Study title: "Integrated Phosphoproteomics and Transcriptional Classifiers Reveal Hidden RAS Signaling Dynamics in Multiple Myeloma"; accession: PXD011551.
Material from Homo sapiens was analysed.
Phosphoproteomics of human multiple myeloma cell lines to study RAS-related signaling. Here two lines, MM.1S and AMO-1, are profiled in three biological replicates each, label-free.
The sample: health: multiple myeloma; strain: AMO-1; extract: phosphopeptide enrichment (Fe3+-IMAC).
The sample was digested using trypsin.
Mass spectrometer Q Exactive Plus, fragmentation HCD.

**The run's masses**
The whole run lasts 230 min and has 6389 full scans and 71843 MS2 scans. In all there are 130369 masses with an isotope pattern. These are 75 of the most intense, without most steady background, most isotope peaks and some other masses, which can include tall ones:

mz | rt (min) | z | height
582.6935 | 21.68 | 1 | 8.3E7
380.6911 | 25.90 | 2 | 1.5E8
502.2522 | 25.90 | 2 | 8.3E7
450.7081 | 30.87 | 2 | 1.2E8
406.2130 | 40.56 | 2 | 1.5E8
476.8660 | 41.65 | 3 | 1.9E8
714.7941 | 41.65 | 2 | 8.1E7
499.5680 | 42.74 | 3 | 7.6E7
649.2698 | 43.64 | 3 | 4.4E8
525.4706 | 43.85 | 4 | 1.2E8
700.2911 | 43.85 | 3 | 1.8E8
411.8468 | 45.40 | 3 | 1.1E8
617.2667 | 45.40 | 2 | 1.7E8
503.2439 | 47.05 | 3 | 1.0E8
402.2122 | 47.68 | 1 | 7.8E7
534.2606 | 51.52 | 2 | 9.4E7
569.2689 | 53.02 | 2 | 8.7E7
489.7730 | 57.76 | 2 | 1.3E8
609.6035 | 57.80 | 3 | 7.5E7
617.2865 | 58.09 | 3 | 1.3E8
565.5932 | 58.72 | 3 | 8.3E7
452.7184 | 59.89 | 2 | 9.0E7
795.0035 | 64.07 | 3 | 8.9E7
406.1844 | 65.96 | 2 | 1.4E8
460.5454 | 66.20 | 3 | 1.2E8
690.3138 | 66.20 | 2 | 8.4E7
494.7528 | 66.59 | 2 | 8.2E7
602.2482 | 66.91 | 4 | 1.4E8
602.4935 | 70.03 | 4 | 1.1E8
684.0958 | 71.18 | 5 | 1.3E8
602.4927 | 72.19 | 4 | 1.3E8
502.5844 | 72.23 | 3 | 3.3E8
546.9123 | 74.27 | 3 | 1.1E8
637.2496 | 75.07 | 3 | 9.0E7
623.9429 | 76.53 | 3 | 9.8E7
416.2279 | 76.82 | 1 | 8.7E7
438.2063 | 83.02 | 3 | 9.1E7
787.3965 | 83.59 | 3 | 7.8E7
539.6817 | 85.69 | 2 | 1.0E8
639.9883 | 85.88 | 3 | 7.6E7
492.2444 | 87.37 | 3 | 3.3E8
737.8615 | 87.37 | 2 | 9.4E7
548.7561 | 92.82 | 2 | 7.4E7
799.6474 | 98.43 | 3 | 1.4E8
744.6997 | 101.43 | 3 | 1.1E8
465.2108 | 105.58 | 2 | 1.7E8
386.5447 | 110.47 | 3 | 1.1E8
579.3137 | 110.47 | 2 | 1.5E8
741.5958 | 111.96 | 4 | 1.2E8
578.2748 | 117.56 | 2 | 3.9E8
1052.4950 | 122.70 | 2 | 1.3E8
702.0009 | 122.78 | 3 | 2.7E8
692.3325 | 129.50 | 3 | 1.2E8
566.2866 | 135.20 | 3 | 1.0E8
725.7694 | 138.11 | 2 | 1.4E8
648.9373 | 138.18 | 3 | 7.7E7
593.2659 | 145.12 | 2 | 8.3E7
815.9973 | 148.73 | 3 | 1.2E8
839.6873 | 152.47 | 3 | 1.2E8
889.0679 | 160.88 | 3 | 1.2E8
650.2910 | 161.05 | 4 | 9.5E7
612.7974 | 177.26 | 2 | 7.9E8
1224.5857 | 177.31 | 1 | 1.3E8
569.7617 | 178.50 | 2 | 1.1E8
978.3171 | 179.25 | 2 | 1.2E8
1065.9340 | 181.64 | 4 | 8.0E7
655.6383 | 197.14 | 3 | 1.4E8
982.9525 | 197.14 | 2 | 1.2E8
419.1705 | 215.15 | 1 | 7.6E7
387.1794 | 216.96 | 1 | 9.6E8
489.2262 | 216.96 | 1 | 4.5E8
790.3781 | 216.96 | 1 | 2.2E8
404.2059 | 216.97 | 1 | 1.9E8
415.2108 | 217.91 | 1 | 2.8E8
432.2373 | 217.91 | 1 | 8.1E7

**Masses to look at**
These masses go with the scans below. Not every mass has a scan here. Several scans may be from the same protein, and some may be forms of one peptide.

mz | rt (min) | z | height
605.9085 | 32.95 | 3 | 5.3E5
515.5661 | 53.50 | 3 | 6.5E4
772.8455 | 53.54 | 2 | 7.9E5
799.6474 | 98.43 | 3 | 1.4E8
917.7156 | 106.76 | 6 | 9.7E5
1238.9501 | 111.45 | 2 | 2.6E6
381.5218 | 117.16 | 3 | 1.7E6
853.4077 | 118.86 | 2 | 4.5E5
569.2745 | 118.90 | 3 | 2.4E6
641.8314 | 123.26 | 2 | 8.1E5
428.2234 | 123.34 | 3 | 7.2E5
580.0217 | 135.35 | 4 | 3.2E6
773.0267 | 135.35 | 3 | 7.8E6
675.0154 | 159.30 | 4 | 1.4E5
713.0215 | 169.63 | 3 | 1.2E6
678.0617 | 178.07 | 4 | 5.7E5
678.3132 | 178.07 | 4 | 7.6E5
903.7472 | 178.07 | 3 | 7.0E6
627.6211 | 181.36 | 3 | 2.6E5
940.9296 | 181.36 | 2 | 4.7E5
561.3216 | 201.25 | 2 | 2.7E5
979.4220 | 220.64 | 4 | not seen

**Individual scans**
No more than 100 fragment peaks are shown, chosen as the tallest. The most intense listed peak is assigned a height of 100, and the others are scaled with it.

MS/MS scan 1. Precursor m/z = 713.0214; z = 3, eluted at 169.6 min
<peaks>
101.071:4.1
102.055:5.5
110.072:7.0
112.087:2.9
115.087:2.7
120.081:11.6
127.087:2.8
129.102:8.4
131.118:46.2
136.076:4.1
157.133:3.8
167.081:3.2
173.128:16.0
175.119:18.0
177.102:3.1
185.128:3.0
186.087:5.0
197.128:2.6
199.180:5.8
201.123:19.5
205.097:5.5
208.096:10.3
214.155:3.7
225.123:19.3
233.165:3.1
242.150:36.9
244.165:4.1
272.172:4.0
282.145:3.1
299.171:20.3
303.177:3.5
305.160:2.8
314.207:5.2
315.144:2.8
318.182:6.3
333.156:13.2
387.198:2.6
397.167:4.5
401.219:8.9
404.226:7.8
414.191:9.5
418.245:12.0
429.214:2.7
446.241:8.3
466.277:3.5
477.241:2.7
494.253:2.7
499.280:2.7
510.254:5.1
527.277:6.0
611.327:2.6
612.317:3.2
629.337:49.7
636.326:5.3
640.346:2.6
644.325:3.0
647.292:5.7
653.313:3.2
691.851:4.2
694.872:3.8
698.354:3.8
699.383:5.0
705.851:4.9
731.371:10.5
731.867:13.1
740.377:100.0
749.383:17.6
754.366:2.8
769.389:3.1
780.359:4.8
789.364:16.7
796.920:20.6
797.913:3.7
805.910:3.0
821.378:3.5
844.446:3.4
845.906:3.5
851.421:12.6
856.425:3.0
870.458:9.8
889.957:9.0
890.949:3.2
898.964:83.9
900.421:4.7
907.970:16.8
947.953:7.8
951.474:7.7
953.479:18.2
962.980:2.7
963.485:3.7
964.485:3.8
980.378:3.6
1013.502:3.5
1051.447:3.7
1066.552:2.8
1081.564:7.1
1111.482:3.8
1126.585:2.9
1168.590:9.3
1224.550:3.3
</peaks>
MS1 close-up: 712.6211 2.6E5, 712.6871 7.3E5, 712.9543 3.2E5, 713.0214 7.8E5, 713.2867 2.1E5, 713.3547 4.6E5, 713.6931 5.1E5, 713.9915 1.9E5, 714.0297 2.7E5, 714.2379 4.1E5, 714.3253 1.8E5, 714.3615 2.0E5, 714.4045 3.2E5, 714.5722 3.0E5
Putative peptide: LQGFIPC[+57.0215]RIPSAS[+79.9663]PQTQR isolated at M+1
P(correct): 95%
Source protein: Mitogen-activated protein kinase kinase kinase 1 (MAP3K1, Q13233)
Identified fragments: {"imm(Q)": 101.071, "imm(R-NH3)": 112.087, "imm(F)": 120.081, "y1": 175.119, "int. GF-CO": 177.102, "int. QG": 186.087, "int. GF": 205.097, "a2": 214.155, "b2-NH3": 225.123, "b2": 242.150, "b3-NH3": 282.145, "b3": 299.171, "y2": 303.177, "int. GFI": 318.182, "int. QGF": 333.156, "y3-NH3": 387.198, "y3": 404.226, "int. PC[+57.0215]R": 414.191, "a4": 418.245, "b4-NH3": 429.214, "b4": 446.241, "y9-H3PO4 2+": 477.241, "int. IPC[+57.0215]R": 527.277, "y5-H2O": 611.327, "y5-NH3": 612.317, "y5": 629.337, "y12-H3PO4 2+": 691.851, "y6-H3PO4": 698.354, "y13-H3PO4 2+": 740.377, "b13 2+": 754.366, "y7-H3PO4": 769.389, "y13-H2O 2+": 780.359, "y13 2+": 789.364, "y14-H3PO4 2+": 796.920, "y14 2+": 845.906, "y8-H3PO4": 856.425, "y15-H3PO4 2+": 870.458, "y16-H3PO4 2+": 898.964, "y16 2+": 947.953, "y9-H3PO4": 953.479, "y9": 1051.447, "y10-H3PO4": 1066.552}

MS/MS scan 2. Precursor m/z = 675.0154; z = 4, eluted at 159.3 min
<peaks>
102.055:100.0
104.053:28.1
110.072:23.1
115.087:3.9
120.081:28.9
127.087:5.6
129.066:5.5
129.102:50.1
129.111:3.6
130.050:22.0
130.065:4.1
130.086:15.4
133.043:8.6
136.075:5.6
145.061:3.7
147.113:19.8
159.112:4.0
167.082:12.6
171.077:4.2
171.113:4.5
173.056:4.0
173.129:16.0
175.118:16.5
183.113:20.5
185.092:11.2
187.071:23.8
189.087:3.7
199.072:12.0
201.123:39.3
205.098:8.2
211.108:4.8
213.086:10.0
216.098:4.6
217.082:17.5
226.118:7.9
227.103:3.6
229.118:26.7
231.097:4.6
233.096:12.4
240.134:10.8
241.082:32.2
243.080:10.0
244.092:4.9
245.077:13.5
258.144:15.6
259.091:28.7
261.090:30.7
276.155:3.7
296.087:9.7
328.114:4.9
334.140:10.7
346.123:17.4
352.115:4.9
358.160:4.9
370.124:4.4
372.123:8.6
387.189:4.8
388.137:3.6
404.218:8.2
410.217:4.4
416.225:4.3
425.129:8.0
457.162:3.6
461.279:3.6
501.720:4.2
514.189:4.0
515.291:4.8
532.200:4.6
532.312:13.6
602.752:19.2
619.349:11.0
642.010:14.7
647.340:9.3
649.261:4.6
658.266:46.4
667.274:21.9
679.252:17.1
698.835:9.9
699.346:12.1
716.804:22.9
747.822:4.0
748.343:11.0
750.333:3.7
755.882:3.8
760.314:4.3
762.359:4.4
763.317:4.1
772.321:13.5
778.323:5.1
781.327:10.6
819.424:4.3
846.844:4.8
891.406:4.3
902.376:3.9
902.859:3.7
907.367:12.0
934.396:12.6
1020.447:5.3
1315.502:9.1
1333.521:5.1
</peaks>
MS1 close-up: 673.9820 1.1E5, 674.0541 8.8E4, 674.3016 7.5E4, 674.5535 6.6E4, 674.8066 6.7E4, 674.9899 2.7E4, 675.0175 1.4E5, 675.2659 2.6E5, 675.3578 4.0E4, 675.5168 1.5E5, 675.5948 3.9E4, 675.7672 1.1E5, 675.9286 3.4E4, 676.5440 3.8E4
Putative peptide: FGESEEVEMEVES[+79.9663]DEEDDKQEK
P(correct): 99%
Source protein: Splicing factor 3A subunit 1 (SF3A1, Q15459)
Identified fragments: {"imm(E)": 102.055, "imm(M)": 104.053, "imm(F)": 120.081, "y1-H2O": 129.102, "y1-NH3": 130.086, "y1": 147.113, "b2": 205.098, "y2-H2O": 258.144, "y2": 276.155, "int. ESE-H2O": 328.114, "b3": 334.140, "int. ESE": 346.123, "int. EEV": 358.160, "y3-NH3": 387.189, "y3": 404.218, "y8-H2O 2+": 501.720, "y4-NH3": 515.291, "b5-H2O": 532.200, "y4": 532.312, "y10-H3PO4 2+": 602.752, "y5": 647.340, "y11-H3PO4 2+": 667.274, "b6": 679.252, "y12-H3PO4 2+": 716.804, "a7": 750.333, "b7-H2O": 760.314, "y6": 762.359, "b7": 778.323, "y13-H3PO4 2+": 781.327, "y14-H3PO4 2+": 846.844, "y7": 891.406, "b8": 907.367, "y8": 1020.447, "y11-H3PO4": 1333.521}

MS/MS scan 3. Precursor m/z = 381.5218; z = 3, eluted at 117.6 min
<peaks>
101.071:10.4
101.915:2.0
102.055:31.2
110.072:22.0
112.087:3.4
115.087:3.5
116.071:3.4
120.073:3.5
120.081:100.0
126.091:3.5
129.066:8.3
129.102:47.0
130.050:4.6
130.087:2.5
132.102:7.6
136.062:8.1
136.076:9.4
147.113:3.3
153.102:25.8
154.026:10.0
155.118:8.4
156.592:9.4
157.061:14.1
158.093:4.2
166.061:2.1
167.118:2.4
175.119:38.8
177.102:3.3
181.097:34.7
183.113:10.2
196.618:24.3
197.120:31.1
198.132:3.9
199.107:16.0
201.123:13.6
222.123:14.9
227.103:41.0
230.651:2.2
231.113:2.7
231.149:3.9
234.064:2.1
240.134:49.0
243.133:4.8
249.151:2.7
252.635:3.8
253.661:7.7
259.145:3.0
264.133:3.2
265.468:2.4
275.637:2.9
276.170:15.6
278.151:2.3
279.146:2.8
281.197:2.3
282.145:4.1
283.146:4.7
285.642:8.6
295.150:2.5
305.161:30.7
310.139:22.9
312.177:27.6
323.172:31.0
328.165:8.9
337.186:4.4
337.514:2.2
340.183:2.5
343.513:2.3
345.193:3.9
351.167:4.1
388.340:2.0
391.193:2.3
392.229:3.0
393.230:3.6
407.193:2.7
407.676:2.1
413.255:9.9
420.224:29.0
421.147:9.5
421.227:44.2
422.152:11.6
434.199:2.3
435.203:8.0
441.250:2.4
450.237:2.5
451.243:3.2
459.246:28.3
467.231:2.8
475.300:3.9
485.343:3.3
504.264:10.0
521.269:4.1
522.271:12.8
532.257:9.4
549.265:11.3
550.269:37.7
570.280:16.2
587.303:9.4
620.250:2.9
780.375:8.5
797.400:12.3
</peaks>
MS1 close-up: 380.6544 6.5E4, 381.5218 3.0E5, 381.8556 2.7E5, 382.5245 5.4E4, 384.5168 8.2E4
Putative peptide: KFS[+79.9663]LQFHR
P(correct): 99%
Source protein: Mitogen-activated protein kinase kinase kinase 1 (MAP3K1, Q13233)
Identified fragments: {"imm(Q)": 101.071, "imm(H)": 110.072, "imm(R-NH3)": 112.087, "imm(F)": 120.081, "y2 2+": 156.592, "y1-NH3": 158.093, "y1": 175.119, "b2-NH3": 259.145, "b2": 276.170, "y4-NH3 2+": 285.642, "y2-NH3": 295.150, "y2": 312.177, "b3-H3PO4": 345.193, "b6-H2O 2+": 407.193, "b6-NH3 2+": 407.676, "y6 2+": 434.199, "y3": 459.246, "y4-NH3": 570.280, "y4": 587.303}

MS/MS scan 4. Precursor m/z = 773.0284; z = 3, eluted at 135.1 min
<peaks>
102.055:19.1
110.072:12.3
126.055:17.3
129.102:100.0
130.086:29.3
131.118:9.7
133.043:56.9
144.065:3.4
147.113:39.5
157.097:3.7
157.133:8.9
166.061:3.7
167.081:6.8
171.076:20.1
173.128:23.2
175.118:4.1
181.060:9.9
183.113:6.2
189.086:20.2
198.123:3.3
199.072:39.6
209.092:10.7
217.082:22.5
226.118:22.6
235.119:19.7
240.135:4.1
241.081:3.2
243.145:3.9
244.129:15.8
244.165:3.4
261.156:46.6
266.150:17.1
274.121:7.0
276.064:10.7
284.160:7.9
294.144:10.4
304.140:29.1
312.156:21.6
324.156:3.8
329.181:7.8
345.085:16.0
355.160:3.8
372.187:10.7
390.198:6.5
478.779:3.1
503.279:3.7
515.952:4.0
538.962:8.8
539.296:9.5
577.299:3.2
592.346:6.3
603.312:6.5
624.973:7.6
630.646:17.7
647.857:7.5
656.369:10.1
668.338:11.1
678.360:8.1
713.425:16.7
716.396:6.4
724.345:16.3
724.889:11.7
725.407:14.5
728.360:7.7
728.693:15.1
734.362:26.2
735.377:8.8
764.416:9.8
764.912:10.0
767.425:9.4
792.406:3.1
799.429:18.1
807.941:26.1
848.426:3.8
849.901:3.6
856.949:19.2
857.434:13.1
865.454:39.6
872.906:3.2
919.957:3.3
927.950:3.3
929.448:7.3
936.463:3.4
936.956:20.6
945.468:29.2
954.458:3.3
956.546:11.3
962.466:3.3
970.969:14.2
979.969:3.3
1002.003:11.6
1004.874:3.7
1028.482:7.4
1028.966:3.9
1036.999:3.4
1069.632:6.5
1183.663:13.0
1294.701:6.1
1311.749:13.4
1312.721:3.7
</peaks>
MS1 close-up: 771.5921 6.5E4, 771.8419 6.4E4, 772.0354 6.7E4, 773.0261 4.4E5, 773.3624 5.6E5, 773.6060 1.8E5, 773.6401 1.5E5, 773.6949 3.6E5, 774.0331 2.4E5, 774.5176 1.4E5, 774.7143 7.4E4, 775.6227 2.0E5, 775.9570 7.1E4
Putative peptide: ESLC[+57.0215]DS[+79.9663]PHQNLSRPLLENK
P(correct): 99%
Source protein: U2 snRNP-associated SURP motif-containing protein (U2SURP, O15042)
Identified fragments: {"a1": 102.055, "imm(H)": 110.072, "y1-H2O": 129.102, "y1-NH3": 130.086, "imm(C(cam))": 133.043, "y1": 147.113, "a2": 189.086, "b2-H2O": 199.072, "b2": 217.082, "int. PH": 235.119, "y2-H2O": 243.145, "y2-NH3": 244.129, "y2": 261.156, "int. LC[+57.0215]": 274.121, "int. C[+57.0215]D": 276.064, "b3-H2O": 312.156, "y3-H2O": 372.187, "y3": 390.198, "y8 2+": 478.779, "y4": 503.279, "y10 2+": 592.346, "y11-NH3 2+": 647.857, "y11 2+": 656.369, "y6": 713.425, "y12-NH3 2+": 716.396, "y12 2+": 724.889, "y13-H2O 2+": 764.416, "y13-NH3 2+": 764.912, "y14-H3PO4 2+": 807.941, "y14-NH3 2+": 848.426, "y15-H3PO4 2+": 865.454, "y16-H3PO4 2+": 945.468, "y8": 956.546, "b17-H3PO4 2+": 979.969, "y17-H3PO4 2+": 1002.003, "b17 2+": 1028.966, "b18-H3PO4 2+": 1036.999, "y9": 1069.632, "y10": 1183.663, "y11-NH3": 1294.701, "y11": 1311.749}

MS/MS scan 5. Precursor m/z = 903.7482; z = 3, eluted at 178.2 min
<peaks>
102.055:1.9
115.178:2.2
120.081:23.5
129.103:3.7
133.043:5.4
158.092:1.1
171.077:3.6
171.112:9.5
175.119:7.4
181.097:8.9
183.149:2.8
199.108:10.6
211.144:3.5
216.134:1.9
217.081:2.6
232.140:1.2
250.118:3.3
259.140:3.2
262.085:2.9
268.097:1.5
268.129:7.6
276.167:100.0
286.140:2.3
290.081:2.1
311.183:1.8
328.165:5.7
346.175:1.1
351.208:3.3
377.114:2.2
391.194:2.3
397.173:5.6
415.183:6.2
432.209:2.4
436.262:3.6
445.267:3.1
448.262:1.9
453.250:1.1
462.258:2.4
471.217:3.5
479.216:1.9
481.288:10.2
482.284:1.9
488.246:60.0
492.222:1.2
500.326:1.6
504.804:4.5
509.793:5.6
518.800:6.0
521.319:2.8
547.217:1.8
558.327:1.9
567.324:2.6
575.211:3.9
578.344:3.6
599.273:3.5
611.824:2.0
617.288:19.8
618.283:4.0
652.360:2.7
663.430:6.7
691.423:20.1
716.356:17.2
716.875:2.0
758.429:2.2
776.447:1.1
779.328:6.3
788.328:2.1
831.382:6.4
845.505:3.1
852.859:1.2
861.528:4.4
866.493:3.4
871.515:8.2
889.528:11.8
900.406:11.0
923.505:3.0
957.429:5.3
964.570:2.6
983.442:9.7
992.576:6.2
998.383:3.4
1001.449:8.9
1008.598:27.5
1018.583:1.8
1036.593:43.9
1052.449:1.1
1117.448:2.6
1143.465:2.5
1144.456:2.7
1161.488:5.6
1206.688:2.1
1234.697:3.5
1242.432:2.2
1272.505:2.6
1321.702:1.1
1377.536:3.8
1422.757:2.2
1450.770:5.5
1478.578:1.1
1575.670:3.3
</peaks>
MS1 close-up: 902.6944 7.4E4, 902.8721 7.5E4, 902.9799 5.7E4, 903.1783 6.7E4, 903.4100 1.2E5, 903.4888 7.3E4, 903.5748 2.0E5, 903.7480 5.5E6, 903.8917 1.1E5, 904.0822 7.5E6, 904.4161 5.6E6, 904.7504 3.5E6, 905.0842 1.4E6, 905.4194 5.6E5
Putative peptide: LGPGRPLPTFPTSEC[+57.0215]TS[+79.9663]DVEPDTR
P(correct): 98%
Source protein: ATP-dependent RNA helicase DDX54 (DDX54, Q8TDD1)
Identified fragments: {"imm(E)": 102.055, "imm(F)": 120.081, "imm(C(cam))": 133.043, "y1-NH3": 158.092, "b2": 171.112, "y1": 175.119, "int. PT-H2O": 181.097, "int. PL-CO": 183.149, "int. PT": 199.108, "int. PL": 211.144, "int. SE": 217.081, "b5-H2O 2+": 232.140, "y2-NH3": 259.140, "int. C[+57.0215]T": 262.085, "int. PTS-H2O": 268.129, "y2": 276.167, "int. PTS": 286.140, "int. EC[+57.0215]": 290.081, "int. PGR": 311.183, "int. PTF-H2O": 328.165, "int. PTF": 346.175, "int. SEC[+57.0215]": 377.114, "y3": 391.194, "int. PTSE": 415.183, "b9-H2O 2+": 436.262, "b9 2+": 445.267, "y4-NH3": 471.217, "b5": 481.288, "y4": 488.246, "b10-H2O 2+": 509.793, "b10 2+": 518.800, "int. PGRPL": 521.319, "b11-H2O 2+": 558.327, "b11 2+": 567.324, "int. PTSEC[+57.0215]": 575.211, "b6": 578.344, "y5-H2O": 599.273, "y5": 617.288, "b13-H2O 2+": 652.360, "a7": 663.430, "b7": 691.423, "y6": 716.356, "y14-H3PO4 2+": 788.328, "y7": 831.382, "a9": 861.528, "b9-H2O": 871.515, "b9": 889.528, "y8-H3PO4": 900.406, "y8": 998.383, "y9-H3PO4": 1001.449, "a10": 1008.598, "b10-H2O": 1018.583, "b10": 1036.593, "y10-H3PO4": 1161.488, "b12": 1234.697, "y10-NH3": 1242.432, "b14": 1450.770, "y14-H3PO4": 1575.670}

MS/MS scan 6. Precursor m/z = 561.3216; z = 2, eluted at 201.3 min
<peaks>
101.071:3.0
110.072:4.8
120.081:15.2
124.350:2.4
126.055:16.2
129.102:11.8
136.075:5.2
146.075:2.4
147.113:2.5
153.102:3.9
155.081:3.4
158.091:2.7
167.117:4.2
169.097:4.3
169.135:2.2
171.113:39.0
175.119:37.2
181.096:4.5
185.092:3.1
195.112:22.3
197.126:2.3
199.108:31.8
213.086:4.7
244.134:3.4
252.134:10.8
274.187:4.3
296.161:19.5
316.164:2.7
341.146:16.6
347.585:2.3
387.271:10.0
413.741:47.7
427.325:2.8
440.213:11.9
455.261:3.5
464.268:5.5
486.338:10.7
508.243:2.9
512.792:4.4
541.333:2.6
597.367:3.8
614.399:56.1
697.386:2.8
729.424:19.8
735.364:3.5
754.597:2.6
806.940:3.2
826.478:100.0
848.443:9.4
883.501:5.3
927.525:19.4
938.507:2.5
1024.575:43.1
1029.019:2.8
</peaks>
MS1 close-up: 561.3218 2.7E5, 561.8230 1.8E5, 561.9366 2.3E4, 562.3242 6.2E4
Putative peptide: PPTPDQVIVR
P(correct): 99%
Source protein: Splicing factor 3A subunit 1 (SF3A1, Q15459)
Identified fragments: {"imm(Q)": 101.071, "y1-NH3": 158.091, "a2": 167.117, "int. PT-CO": 171.113, "y1": 175.119, "int. PT-H2O": 181.096, "int. PD-CO": 185.092, "b2": 195.112, "int. PT": 199.108, "int. PD": 213.086, "y2": 274.187, "b3": 296.161, "int. PDQ": 341.146, "y3": 387.271, "y7 2+": 413.741, "int. PDQV": 440.213, "y8-H2O 2+": 455.261, "y8 2+": 464.268, "y4": 486.338, "b5": 508.243, "y9 2+": 512.792, "y5-NH3": 597.367, "y5": 614.399, "y6": 729.424, "b7": 735.364, "y7": 826.478, "b8": 848.443, "y8": 927.525, "y9": 1024.575}

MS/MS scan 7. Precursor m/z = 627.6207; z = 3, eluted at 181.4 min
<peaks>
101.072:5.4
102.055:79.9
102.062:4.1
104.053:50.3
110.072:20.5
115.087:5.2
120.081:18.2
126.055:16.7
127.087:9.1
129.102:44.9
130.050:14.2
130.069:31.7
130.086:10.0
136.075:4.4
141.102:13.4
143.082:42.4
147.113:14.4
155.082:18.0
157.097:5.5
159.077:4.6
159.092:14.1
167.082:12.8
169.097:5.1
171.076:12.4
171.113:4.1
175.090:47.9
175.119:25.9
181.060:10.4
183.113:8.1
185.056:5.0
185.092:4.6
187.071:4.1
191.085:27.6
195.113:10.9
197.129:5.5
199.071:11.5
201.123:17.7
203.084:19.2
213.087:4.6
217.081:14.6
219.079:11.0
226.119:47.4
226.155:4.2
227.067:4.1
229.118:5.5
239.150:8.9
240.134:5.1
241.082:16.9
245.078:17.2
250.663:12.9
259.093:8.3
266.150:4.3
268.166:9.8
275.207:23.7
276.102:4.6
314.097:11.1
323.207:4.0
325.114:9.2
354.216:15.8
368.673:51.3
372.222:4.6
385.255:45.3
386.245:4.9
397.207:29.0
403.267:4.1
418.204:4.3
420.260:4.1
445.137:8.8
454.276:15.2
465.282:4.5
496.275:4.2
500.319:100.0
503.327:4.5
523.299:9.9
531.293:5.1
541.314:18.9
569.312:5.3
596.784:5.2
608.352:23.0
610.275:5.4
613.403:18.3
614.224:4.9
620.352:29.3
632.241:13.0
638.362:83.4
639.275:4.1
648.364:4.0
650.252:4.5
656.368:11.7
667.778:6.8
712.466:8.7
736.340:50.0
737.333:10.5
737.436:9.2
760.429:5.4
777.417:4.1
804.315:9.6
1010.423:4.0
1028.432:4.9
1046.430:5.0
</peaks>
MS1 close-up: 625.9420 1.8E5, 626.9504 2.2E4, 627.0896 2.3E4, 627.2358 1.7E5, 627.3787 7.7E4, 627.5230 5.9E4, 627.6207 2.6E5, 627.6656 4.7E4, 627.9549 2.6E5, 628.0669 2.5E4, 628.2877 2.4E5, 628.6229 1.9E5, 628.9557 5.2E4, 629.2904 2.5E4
Putative peptide: SMGTGDTPGLEVPSS[+79.9663]PLR
P(correct): 95%
Source protein: Zinc finger C3HC-type protein 1 (ZC3HC1, Q86WB0)
Identified fragments: {"imm(E)": 102.055, "imm(M)": 104.053, "y1": 175.119, "a2": 191.085, "b2": 219.079, "int. PGL": 268.166, "b3": 276.102, "y6 2+": 368.673, "y3": 385.255, "int. PGLE": 397.207, "y7 2+": 418.204, "y4-H3PO4": 454.276, "int. PGLEV": 496.275, "y5-H3PO4": 541.314, "b7-H2O": 632.241, "y6-H3PO4": 638.362, "y5": 639.275, "b7": 650.252, "y6": 736.340, "y7-H3PO4": 737.436, "b9": 804.315, "b11-H2O": 1028.432, "b11": 1046.430}

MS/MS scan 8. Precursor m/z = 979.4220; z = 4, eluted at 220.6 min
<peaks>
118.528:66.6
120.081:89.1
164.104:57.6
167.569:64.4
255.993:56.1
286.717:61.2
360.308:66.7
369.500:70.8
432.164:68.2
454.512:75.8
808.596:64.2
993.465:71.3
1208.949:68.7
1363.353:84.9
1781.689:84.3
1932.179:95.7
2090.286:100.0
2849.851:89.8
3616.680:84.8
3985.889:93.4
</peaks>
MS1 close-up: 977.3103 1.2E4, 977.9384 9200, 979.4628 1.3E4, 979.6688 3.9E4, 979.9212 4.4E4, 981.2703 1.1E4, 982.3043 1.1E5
Putative peptide: unknown

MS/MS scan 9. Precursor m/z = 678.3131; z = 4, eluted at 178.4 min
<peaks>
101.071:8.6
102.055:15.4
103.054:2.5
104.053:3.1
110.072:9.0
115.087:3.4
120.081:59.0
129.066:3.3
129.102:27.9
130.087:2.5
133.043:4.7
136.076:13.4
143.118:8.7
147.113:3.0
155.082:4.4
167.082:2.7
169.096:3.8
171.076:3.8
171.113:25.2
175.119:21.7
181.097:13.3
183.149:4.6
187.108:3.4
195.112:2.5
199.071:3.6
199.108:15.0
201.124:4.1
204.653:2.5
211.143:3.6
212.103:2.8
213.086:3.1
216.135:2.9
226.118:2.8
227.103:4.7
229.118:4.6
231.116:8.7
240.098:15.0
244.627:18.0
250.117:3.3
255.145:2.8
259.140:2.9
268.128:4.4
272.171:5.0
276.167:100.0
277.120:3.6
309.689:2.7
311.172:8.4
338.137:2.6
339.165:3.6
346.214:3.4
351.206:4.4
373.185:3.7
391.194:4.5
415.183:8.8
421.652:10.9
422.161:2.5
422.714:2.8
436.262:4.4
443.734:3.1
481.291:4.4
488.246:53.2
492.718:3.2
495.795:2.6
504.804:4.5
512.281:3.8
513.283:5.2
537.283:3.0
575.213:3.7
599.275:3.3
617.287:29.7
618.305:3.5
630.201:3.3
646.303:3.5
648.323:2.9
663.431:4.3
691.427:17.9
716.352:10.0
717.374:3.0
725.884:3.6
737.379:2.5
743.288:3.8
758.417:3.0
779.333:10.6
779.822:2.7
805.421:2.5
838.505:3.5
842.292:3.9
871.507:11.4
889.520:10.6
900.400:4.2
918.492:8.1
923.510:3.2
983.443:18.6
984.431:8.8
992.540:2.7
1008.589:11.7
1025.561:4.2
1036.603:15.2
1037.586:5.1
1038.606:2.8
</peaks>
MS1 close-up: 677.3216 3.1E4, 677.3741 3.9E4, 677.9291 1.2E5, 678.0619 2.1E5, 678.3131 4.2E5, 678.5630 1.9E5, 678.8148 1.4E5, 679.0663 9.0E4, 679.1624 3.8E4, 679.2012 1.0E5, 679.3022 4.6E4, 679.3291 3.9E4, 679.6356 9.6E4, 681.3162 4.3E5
Putative peptide: LGPGRPLPTFPTSEC[+57.0215]TS[+79.9663]DVEPDTR isolated at M+1
P(correct): 85%
Alternatives: LGPGRPLPTFPTSEC[+57.0215]T[+79.9663]SDVEPDTR isolated at M+1 (10%)
Source protein: ATP-dependent RNA helicase DDX54 (DDX54, Q8TDD1)
Identified fragments (first sequence): {"imm(E)": 102.055, "imm(F)": 120.081, "imm(C(cam))": 133.043, "a2": 143.118, "int. GP": 155.082, "b2": 171.113, "y1": 175.119, "int. PT-H2O": 181.097, "int. PL-CO": 183.149, "int. PT": 199.108, "int. VE-CO": 201.124, "int. PL": 211.143, "int. GPG": 212.103, "int. PD": 213.086, "int. EP": 227.103, "int. VE": 229.118, "y4 2+": 244.627, "y2-NH3": 259.140, "y2": 276.167, "b7 2+": 346.214, "y3-H2O": 373.185, "y3": 391.194, "int. PTSE": 415.183, "b9-H2O 2+": 436.262, "b5": 481.291, "y4": 488.246, "int. PTSEC[+57.0215]": 575.213, "y5-H2O": 599.275, "y5": 617.287, "a7": 663.431, "b7": 691.427, "y6": 716.352, "b14-NH3 2+": 717.374, "b14 2+": 725.884, "b9-H2O": 871.507, "b9": 889.520, "y8-H3PO4": 900.400, "b10": 1036.603}

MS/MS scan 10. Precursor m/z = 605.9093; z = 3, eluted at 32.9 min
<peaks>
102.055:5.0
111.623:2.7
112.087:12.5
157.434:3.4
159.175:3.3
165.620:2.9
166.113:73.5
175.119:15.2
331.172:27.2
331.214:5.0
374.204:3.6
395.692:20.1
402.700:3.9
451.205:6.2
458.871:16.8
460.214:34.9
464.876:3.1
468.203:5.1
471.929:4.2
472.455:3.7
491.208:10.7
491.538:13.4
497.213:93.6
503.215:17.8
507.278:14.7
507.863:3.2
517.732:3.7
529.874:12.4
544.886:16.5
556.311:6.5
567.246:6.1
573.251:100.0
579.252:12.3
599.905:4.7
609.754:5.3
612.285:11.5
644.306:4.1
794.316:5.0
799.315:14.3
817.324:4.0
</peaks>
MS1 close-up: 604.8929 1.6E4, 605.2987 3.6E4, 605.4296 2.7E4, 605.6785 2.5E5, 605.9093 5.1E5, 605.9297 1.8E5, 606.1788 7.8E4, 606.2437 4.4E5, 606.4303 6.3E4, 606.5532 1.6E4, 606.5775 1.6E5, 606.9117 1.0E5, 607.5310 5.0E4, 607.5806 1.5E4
Putative peptide: IDDRDS[+79.9663]DEEGASDRR
P(correct): 99%
Source protein: ATP-dependent RNA helicase DDX54 (DDX54, Q8TDD1)
Identified fragments: {"imm(E)": 102.055, "imm(R-NH3)": 112.087, "y2 2+": 166.113, "y1": 175.119, "y6 2+": 331.172, "y2": 331.214, "y7 2+": 395.692, "y8-H2O 2+": 451.205, "y8 2+": 460.214, "y9 2+": 517.732, "y13 3+": 529.874, "p-H3PO4 3+": 573.251, "p-H2O 3+": 599.905, "y11-H3PO4 2+": 609.754, "y6-NH3": 644.306, "y13 2+": 794.316, "b7-H3PO4": 799.315}

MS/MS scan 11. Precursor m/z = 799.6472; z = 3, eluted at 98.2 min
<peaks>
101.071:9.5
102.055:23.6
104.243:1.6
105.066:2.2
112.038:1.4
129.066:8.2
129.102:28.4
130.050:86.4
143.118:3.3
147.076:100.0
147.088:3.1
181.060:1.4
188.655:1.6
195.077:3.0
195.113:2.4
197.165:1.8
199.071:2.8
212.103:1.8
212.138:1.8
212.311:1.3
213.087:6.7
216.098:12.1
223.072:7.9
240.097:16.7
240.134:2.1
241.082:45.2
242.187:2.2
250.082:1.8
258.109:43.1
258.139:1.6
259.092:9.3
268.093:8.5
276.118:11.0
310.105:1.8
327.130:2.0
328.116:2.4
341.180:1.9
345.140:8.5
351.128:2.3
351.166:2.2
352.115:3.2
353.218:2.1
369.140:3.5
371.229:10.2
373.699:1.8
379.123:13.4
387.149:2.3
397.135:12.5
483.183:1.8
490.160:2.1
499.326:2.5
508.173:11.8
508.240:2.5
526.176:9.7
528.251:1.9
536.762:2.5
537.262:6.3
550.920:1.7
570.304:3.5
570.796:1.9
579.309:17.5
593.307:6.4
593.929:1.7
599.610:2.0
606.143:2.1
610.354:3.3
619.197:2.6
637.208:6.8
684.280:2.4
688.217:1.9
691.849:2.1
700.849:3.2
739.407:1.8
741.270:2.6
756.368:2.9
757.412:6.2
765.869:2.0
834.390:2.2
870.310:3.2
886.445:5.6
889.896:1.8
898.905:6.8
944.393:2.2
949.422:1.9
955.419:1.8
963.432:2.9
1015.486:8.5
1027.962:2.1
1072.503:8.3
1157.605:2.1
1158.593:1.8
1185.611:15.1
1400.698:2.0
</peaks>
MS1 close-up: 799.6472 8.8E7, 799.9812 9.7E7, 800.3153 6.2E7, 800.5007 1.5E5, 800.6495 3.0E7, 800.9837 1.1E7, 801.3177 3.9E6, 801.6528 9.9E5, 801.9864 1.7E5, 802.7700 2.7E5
Putative peptide: KLEKEEEEGISQES[+79.9663]S[+79.9663]EEEQ
P(correct): 60%
Alternatives: KLEKEEEEGIS[+79.9663]QES[+79.9663]SEEEQ (20%); KLEKEEEEGIS[+79.9663]QESS[+79.9663]EEEQ (20%)
Source protein: High mobility group protein HMG-I/HMG-Y (HMGA1, P17096)
Identified fragments (first sequence): {"imm(Q)": 101.071, "imm(E)": 102.055, "y1-H2O": 129.066, "y1-NH3": 130.050, "y1": 147.076, "int. SQ": 216.098, "b2": 242.187, "y2-H2O": 258.109, "y2-NH3": 259.092, "y2": 276.118, "int. SQE-H2O": 327.130, "int. SQE": 345.140, "b3-H2O": 353.218, "b3": 371.229, "y3-H2O": 387.149, "b4": 499.326, "b9-NH3 2+": 528.251, "b9 2+": 536.762, "b10 2+": 593.307, "b5-H2O": 610.354, "b12-H2O 2+": 691.849, "b12 2+": 700.849, "b6-H2O": 739.407, "b13-H2O 2+": 756.368, "b6": 757.412, "b7": 886.445, "b8": 1015.486, "b9": 1072.503, "a10": 1157.605, "b10": 1185.611, "b12": 1400.698}

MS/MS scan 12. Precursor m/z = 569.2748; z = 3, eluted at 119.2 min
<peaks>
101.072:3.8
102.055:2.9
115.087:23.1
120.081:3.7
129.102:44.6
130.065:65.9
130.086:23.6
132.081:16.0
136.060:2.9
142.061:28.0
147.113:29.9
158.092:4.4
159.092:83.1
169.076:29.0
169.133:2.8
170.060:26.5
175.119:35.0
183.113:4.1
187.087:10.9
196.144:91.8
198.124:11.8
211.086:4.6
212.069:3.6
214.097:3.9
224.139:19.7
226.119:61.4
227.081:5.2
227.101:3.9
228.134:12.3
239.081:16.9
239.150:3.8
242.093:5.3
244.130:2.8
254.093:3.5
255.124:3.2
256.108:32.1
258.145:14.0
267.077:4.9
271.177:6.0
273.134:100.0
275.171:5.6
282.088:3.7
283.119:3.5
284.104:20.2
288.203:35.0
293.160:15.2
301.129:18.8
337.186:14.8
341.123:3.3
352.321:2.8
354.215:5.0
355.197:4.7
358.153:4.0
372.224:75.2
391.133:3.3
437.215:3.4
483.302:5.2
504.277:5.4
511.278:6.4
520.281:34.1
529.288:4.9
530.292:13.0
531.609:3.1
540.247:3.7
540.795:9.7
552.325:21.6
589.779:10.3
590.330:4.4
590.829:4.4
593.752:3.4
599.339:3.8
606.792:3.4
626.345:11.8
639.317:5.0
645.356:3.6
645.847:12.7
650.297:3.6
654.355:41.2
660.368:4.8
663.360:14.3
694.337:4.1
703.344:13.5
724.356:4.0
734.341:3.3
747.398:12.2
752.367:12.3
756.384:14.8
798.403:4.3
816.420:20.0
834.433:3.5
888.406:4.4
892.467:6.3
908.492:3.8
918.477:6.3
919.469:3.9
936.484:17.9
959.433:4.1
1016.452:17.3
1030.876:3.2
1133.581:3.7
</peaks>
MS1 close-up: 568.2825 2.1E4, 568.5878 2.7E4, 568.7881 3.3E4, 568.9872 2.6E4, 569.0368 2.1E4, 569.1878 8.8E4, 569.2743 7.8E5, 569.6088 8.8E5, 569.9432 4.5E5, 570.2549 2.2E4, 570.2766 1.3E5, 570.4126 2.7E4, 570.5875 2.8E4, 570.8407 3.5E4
Putative peptide: NWGAVVRS[+79.9663]PEGTPQK
P(correct): 99%
Source protein: Zinc finger C3HC-type protein 1 (ZC3HC1, Q86WB0)
Identified fragments: {"imm(Q)": 101.072, "imm(E)": 102.055, "y1-H2O": 129.102, "y1-NH3": 130.086, "y1": 147.113, "imm(W)": 159.092, "y4-H2O 2+": 228.134, "y2-NH3": 258.145, "a2": 273.134, "y2": 275.171, "b2-H2O": 283.119, "b2-NH3": 284.104, "b2": 301.129, "b3-NH3": 341.123, "y3-H2O": 354.215, "y3-NH3": 355.197, "b3": 358.153, "y3": 372.224, "y5": 530.292, "y9 2+": 540.247, "y10-H3PO4 2+": 540.795, "y10 2+": 589.779, "y11-H3PO4 2+": 590.330, "y11-H3PO4 2+ M+1": 590.829, "y11 2+": 639.317, "y13-H3PO4 2+": 654.355, "y13-H2O 2+": 694.337, "y13 2+": 703.344, "y14-H3PO4 2+": 747.398, "y7": 756.384}

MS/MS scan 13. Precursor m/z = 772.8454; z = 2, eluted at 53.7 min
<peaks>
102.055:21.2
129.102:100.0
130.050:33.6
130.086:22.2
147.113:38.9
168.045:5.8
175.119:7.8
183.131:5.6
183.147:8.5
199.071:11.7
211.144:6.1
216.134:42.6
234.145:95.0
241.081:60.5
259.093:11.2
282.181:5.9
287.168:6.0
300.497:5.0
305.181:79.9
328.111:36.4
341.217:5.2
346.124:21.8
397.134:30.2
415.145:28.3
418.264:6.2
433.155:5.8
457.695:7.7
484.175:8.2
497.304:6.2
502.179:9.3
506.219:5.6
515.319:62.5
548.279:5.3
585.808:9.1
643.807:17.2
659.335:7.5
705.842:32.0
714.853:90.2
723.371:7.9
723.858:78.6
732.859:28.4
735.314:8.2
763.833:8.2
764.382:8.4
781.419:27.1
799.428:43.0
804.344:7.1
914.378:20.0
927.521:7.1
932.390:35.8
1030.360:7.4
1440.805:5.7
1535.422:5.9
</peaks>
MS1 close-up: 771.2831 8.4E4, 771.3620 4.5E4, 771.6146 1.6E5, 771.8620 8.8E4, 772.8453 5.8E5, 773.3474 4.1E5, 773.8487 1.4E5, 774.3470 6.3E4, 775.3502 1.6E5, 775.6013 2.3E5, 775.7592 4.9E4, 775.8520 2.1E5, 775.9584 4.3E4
Putative peptide: [+42.0106]-SESSSKSS[+79.9663]QPLASK
P(correct): 90%
Alternatives: [+42.0106]-SESSSKS[+79.9663]SQPLASK (5%)
Source protein: High mobility group protein HMG-I/HMG-Y (HMGA1, P17096)
Identified fragments (first sequence): {"a1": 102.055, "y1-H2O": 129.102, "b1": 130.050, "y1-NH3": 130.086, "y1": 147.113, "int. PL-CO": 183.147, "int. PL": 211.144, "y2-H2O": 216.134, "y2": 234.145, "b2-H2O": 241.081, "b2": 259.093, "int. PLA": 282.181, "y3-H2O": 287.168, "y3": 305.181, "b3-H2O": 328.111, "b3": 346.124, "b4-H2O": 415.145, "y4": 418.264, "b4": 433.155, "y5-H2O": 497.304, "b5-H2O": 502.179, "y5": 515.319, "y12 2+": 643.807, "y13-H3PO4 2+": 659.335, "p-H3PO4 2+": 723.858, "b7": 735.314, "p-H2O 2+": 763.833, "y8-H3PO4": 799.428, "b8-H3PO4": 804.344, "y9-H3PO4": 927.521, "b9-H3PO4": 932.390, "b9": 1030.360}

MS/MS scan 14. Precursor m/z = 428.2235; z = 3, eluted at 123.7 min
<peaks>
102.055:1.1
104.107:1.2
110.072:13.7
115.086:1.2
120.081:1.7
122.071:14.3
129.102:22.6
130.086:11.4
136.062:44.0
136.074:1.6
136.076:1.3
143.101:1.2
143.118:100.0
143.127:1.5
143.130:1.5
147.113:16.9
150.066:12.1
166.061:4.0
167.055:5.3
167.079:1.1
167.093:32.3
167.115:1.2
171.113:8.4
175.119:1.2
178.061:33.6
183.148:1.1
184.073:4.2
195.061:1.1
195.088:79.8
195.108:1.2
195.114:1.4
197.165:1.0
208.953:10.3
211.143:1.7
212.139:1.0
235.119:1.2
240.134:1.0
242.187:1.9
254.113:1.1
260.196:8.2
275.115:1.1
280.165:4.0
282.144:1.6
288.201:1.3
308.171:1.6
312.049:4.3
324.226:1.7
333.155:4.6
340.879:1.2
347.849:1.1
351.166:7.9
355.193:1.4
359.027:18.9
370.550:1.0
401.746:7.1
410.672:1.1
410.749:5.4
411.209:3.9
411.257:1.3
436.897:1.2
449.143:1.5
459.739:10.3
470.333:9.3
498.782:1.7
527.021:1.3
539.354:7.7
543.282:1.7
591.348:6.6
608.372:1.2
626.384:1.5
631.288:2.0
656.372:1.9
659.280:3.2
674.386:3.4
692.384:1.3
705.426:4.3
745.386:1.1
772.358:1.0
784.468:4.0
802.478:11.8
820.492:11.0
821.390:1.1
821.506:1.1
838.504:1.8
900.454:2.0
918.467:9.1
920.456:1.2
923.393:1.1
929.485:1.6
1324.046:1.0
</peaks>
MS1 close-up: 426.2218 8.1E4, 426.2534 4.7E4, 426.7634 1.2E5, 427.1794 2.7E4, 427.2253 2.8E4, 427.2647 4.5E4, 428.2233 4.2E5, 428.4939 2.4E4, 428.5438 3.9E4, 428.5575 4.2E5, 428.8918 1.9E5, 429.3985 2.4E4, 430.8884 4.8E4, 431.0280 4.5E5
Putative peptide: GLGHPPSS[+79.9663]PLLK
P(correct): 90%
Alternatives: GLGHPPS[+79.9663]SPLLK (5%)
Source protein: Protein Wiz (WIZ, O95785)
Identified fragments (first sequence): {"imm(H)": 110.072, "y1-H2O": 129.102, "y1-NH3": 130.086, "a2": 143.118, "y1": 147.113, "b2": 171.113, "y2-H2O": 242.187, "y2": 260.196, "int. PPS": 282.144, "int. LGH": 308.171, "int. PLL": 324.226, "y8-H3PO4 2+": 410.749, "y7 2+": 411.209, "int. PPSS[+79.9663]": 449.143, "y8 2+": 459.739, "y4": 470.333, "y5-H3PO4": 539.354, "y6-H3PO4": 626.384, "int. PPSS[+79.9663]PL": 659.280, "y8-H3PO4": 820.492, "y8-H2O": 900.454, "y8": 918.467}

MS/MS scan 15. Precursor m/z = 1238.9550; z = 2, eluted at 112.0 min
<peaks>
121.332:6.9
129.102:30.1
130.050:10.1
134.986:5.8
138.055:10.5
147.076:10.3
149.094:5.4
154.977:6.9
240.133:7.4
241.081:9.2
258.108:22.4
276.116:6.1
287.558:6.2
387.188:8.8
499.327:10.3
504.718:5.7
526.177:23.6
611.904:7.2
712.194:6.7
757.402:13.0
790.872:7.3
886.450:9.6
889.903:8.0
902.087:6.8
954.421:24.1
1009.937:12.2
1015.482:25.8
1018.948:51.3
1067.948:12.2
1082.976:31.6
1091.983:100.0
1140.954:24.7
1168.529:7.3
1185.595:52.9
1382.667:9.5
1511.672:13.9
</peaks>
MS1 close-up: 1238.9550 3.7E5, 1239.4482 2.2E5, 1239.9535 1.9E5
Putative peptide: KLEKEEEEGIS[+79.9663]QES[+79.9663]S[+79.9663]EEEQ
P(correct): 80%
Source protein: High mobility group protein HMG-I/HMG-Y (HMGA1, P17096), if the peptide is right
Identified fragments: {"y1-NH3": 130.050, "y1": 147.076, "y2-H2O": 258.108, "y2": 276.116, "int. EKE": 387.188, "b4": 499.327, "b6": 757.402, "b7": 886.450, "b8": 1015.482, "b10": 1185.595, "b12-H3PO4": 1382.667}

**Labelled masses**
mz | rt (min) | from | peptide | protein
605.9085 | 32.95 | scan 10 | IDDRDS[+79.9663]DEEGASDRR | DDX54
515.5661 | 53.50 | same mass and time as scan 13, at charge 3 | [+42.0106]-SESSSKSS[+79.9663]QPLASK (site uncertain) | HMGA1
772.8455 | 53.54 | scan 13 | [+42.0106]-SESSSKSS[+79.9663]QPLASK (site uncertain) | HMGA1
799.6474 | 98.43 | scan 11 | KLEKEEEEGISQES[+79.9663]S[+79.9663]EEEQ (site uncertain) | HMGA1
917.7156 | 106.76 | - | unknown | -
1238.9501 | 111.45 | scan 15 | KLEKEEEEGIS[+79.9663]QES[+79.9663]S[+79.9663]EEEQ (uncertain) | HMGA1, if the peptide is right
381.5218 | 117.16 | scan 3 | KFS[+79.9663]LQFHR | MAP3K1
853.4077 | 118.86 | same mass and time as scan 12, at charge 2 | NWGAVVRS[+79.9663]PEGTPQK | ZC3HC1
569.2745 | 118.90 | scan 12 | NWGAVVRS[+79.9663]PEGTPQK | ZC3HC1
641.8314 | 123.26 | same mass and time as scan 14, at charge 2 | GLGHPPSS[+79.9663]PLLK (site uncertain) | WIZ
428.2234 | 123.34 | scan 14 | GLGHPPSS[+79.9663]PLLK (site uncertain) | WIZ
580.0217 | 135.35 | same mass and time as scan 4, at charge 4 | ESLC[+57.0215]DS[+79.9663]PHQNLSRPLLENK | U2SURP
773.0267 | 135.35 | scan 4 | ESLC[+57.0215]DS[+79.9663]PHQNLSRPLLENK | U2SURP
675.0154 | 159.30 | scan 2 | FGESEEVEMEVES[+79.9663]DEEDDKQEK | SF3A1
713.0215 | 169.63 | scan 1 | LQGFIPC[+57.0215]RIPSAS[+79.9663]PQTQR isolated at M+1 | MAP3K1
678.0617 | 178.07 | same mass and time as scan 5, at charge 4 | LGPGRPLPTFPTSEC[+57.0215]TS[+79.9663]DVEPDTR | DDX54
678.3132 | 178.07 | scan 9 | LGPGRPLPTFPTSEC[+57.0215]TS[+79.9663]DVEPDTR isolated at M+1 (site uncertain) | DDX54
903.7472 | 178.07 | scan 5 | LGPGRPLPTFPTSEC[+57.0215]TS[+79.9663]DVEPDTR | DDX54
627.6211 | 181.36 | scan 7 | SMGTGDTPGLEVPSS[+79.9663]PLR | ZC3HC1
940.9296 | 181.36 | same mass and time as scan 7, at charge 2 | SMGTGDTPGLEVPSS[+79.9663]PLR | ZC3HC1
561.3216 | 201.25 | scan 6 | PPTPDQVIVR | SF3A1
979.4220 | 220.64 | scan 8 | unknown | -

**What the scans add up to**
- Scans 1 and 3: 2 peptides of Mitogen-activated protein kinase kinase kinase 1 (MAP3K1, Q13233). These scans cover residues 1006-1031 of its 1512 residues.
- Scans 2 and 6: 2 peptides of Splicing factor 3A subunit 1 (SF3A1, Q15459). These scans cover residues 317-338 and 381-390 of its 793 residues.
- Scans 5, 9 and 10: 2 peptides of ATP-dependent RNA helicase DDX54 (DDX54, Q8TDD1). These scans cover residues 59-82 and 777-791 of its 881 residues.
- Scans 7 and 12: 2 peptides of Zinc finger C3HC-type protein 1 (ZC3HC1, Q86WB0). These scans cover residues 17-31 and 381-398 of its 502 residues.
- Scans 11 and 13: 2 peptides of High mobility group protein HMG-I/HMG-Y (HMGA1, P17096). These scans cover residues 2-15 and 89-107 of its 107 residues. Scan 15 may belong here too.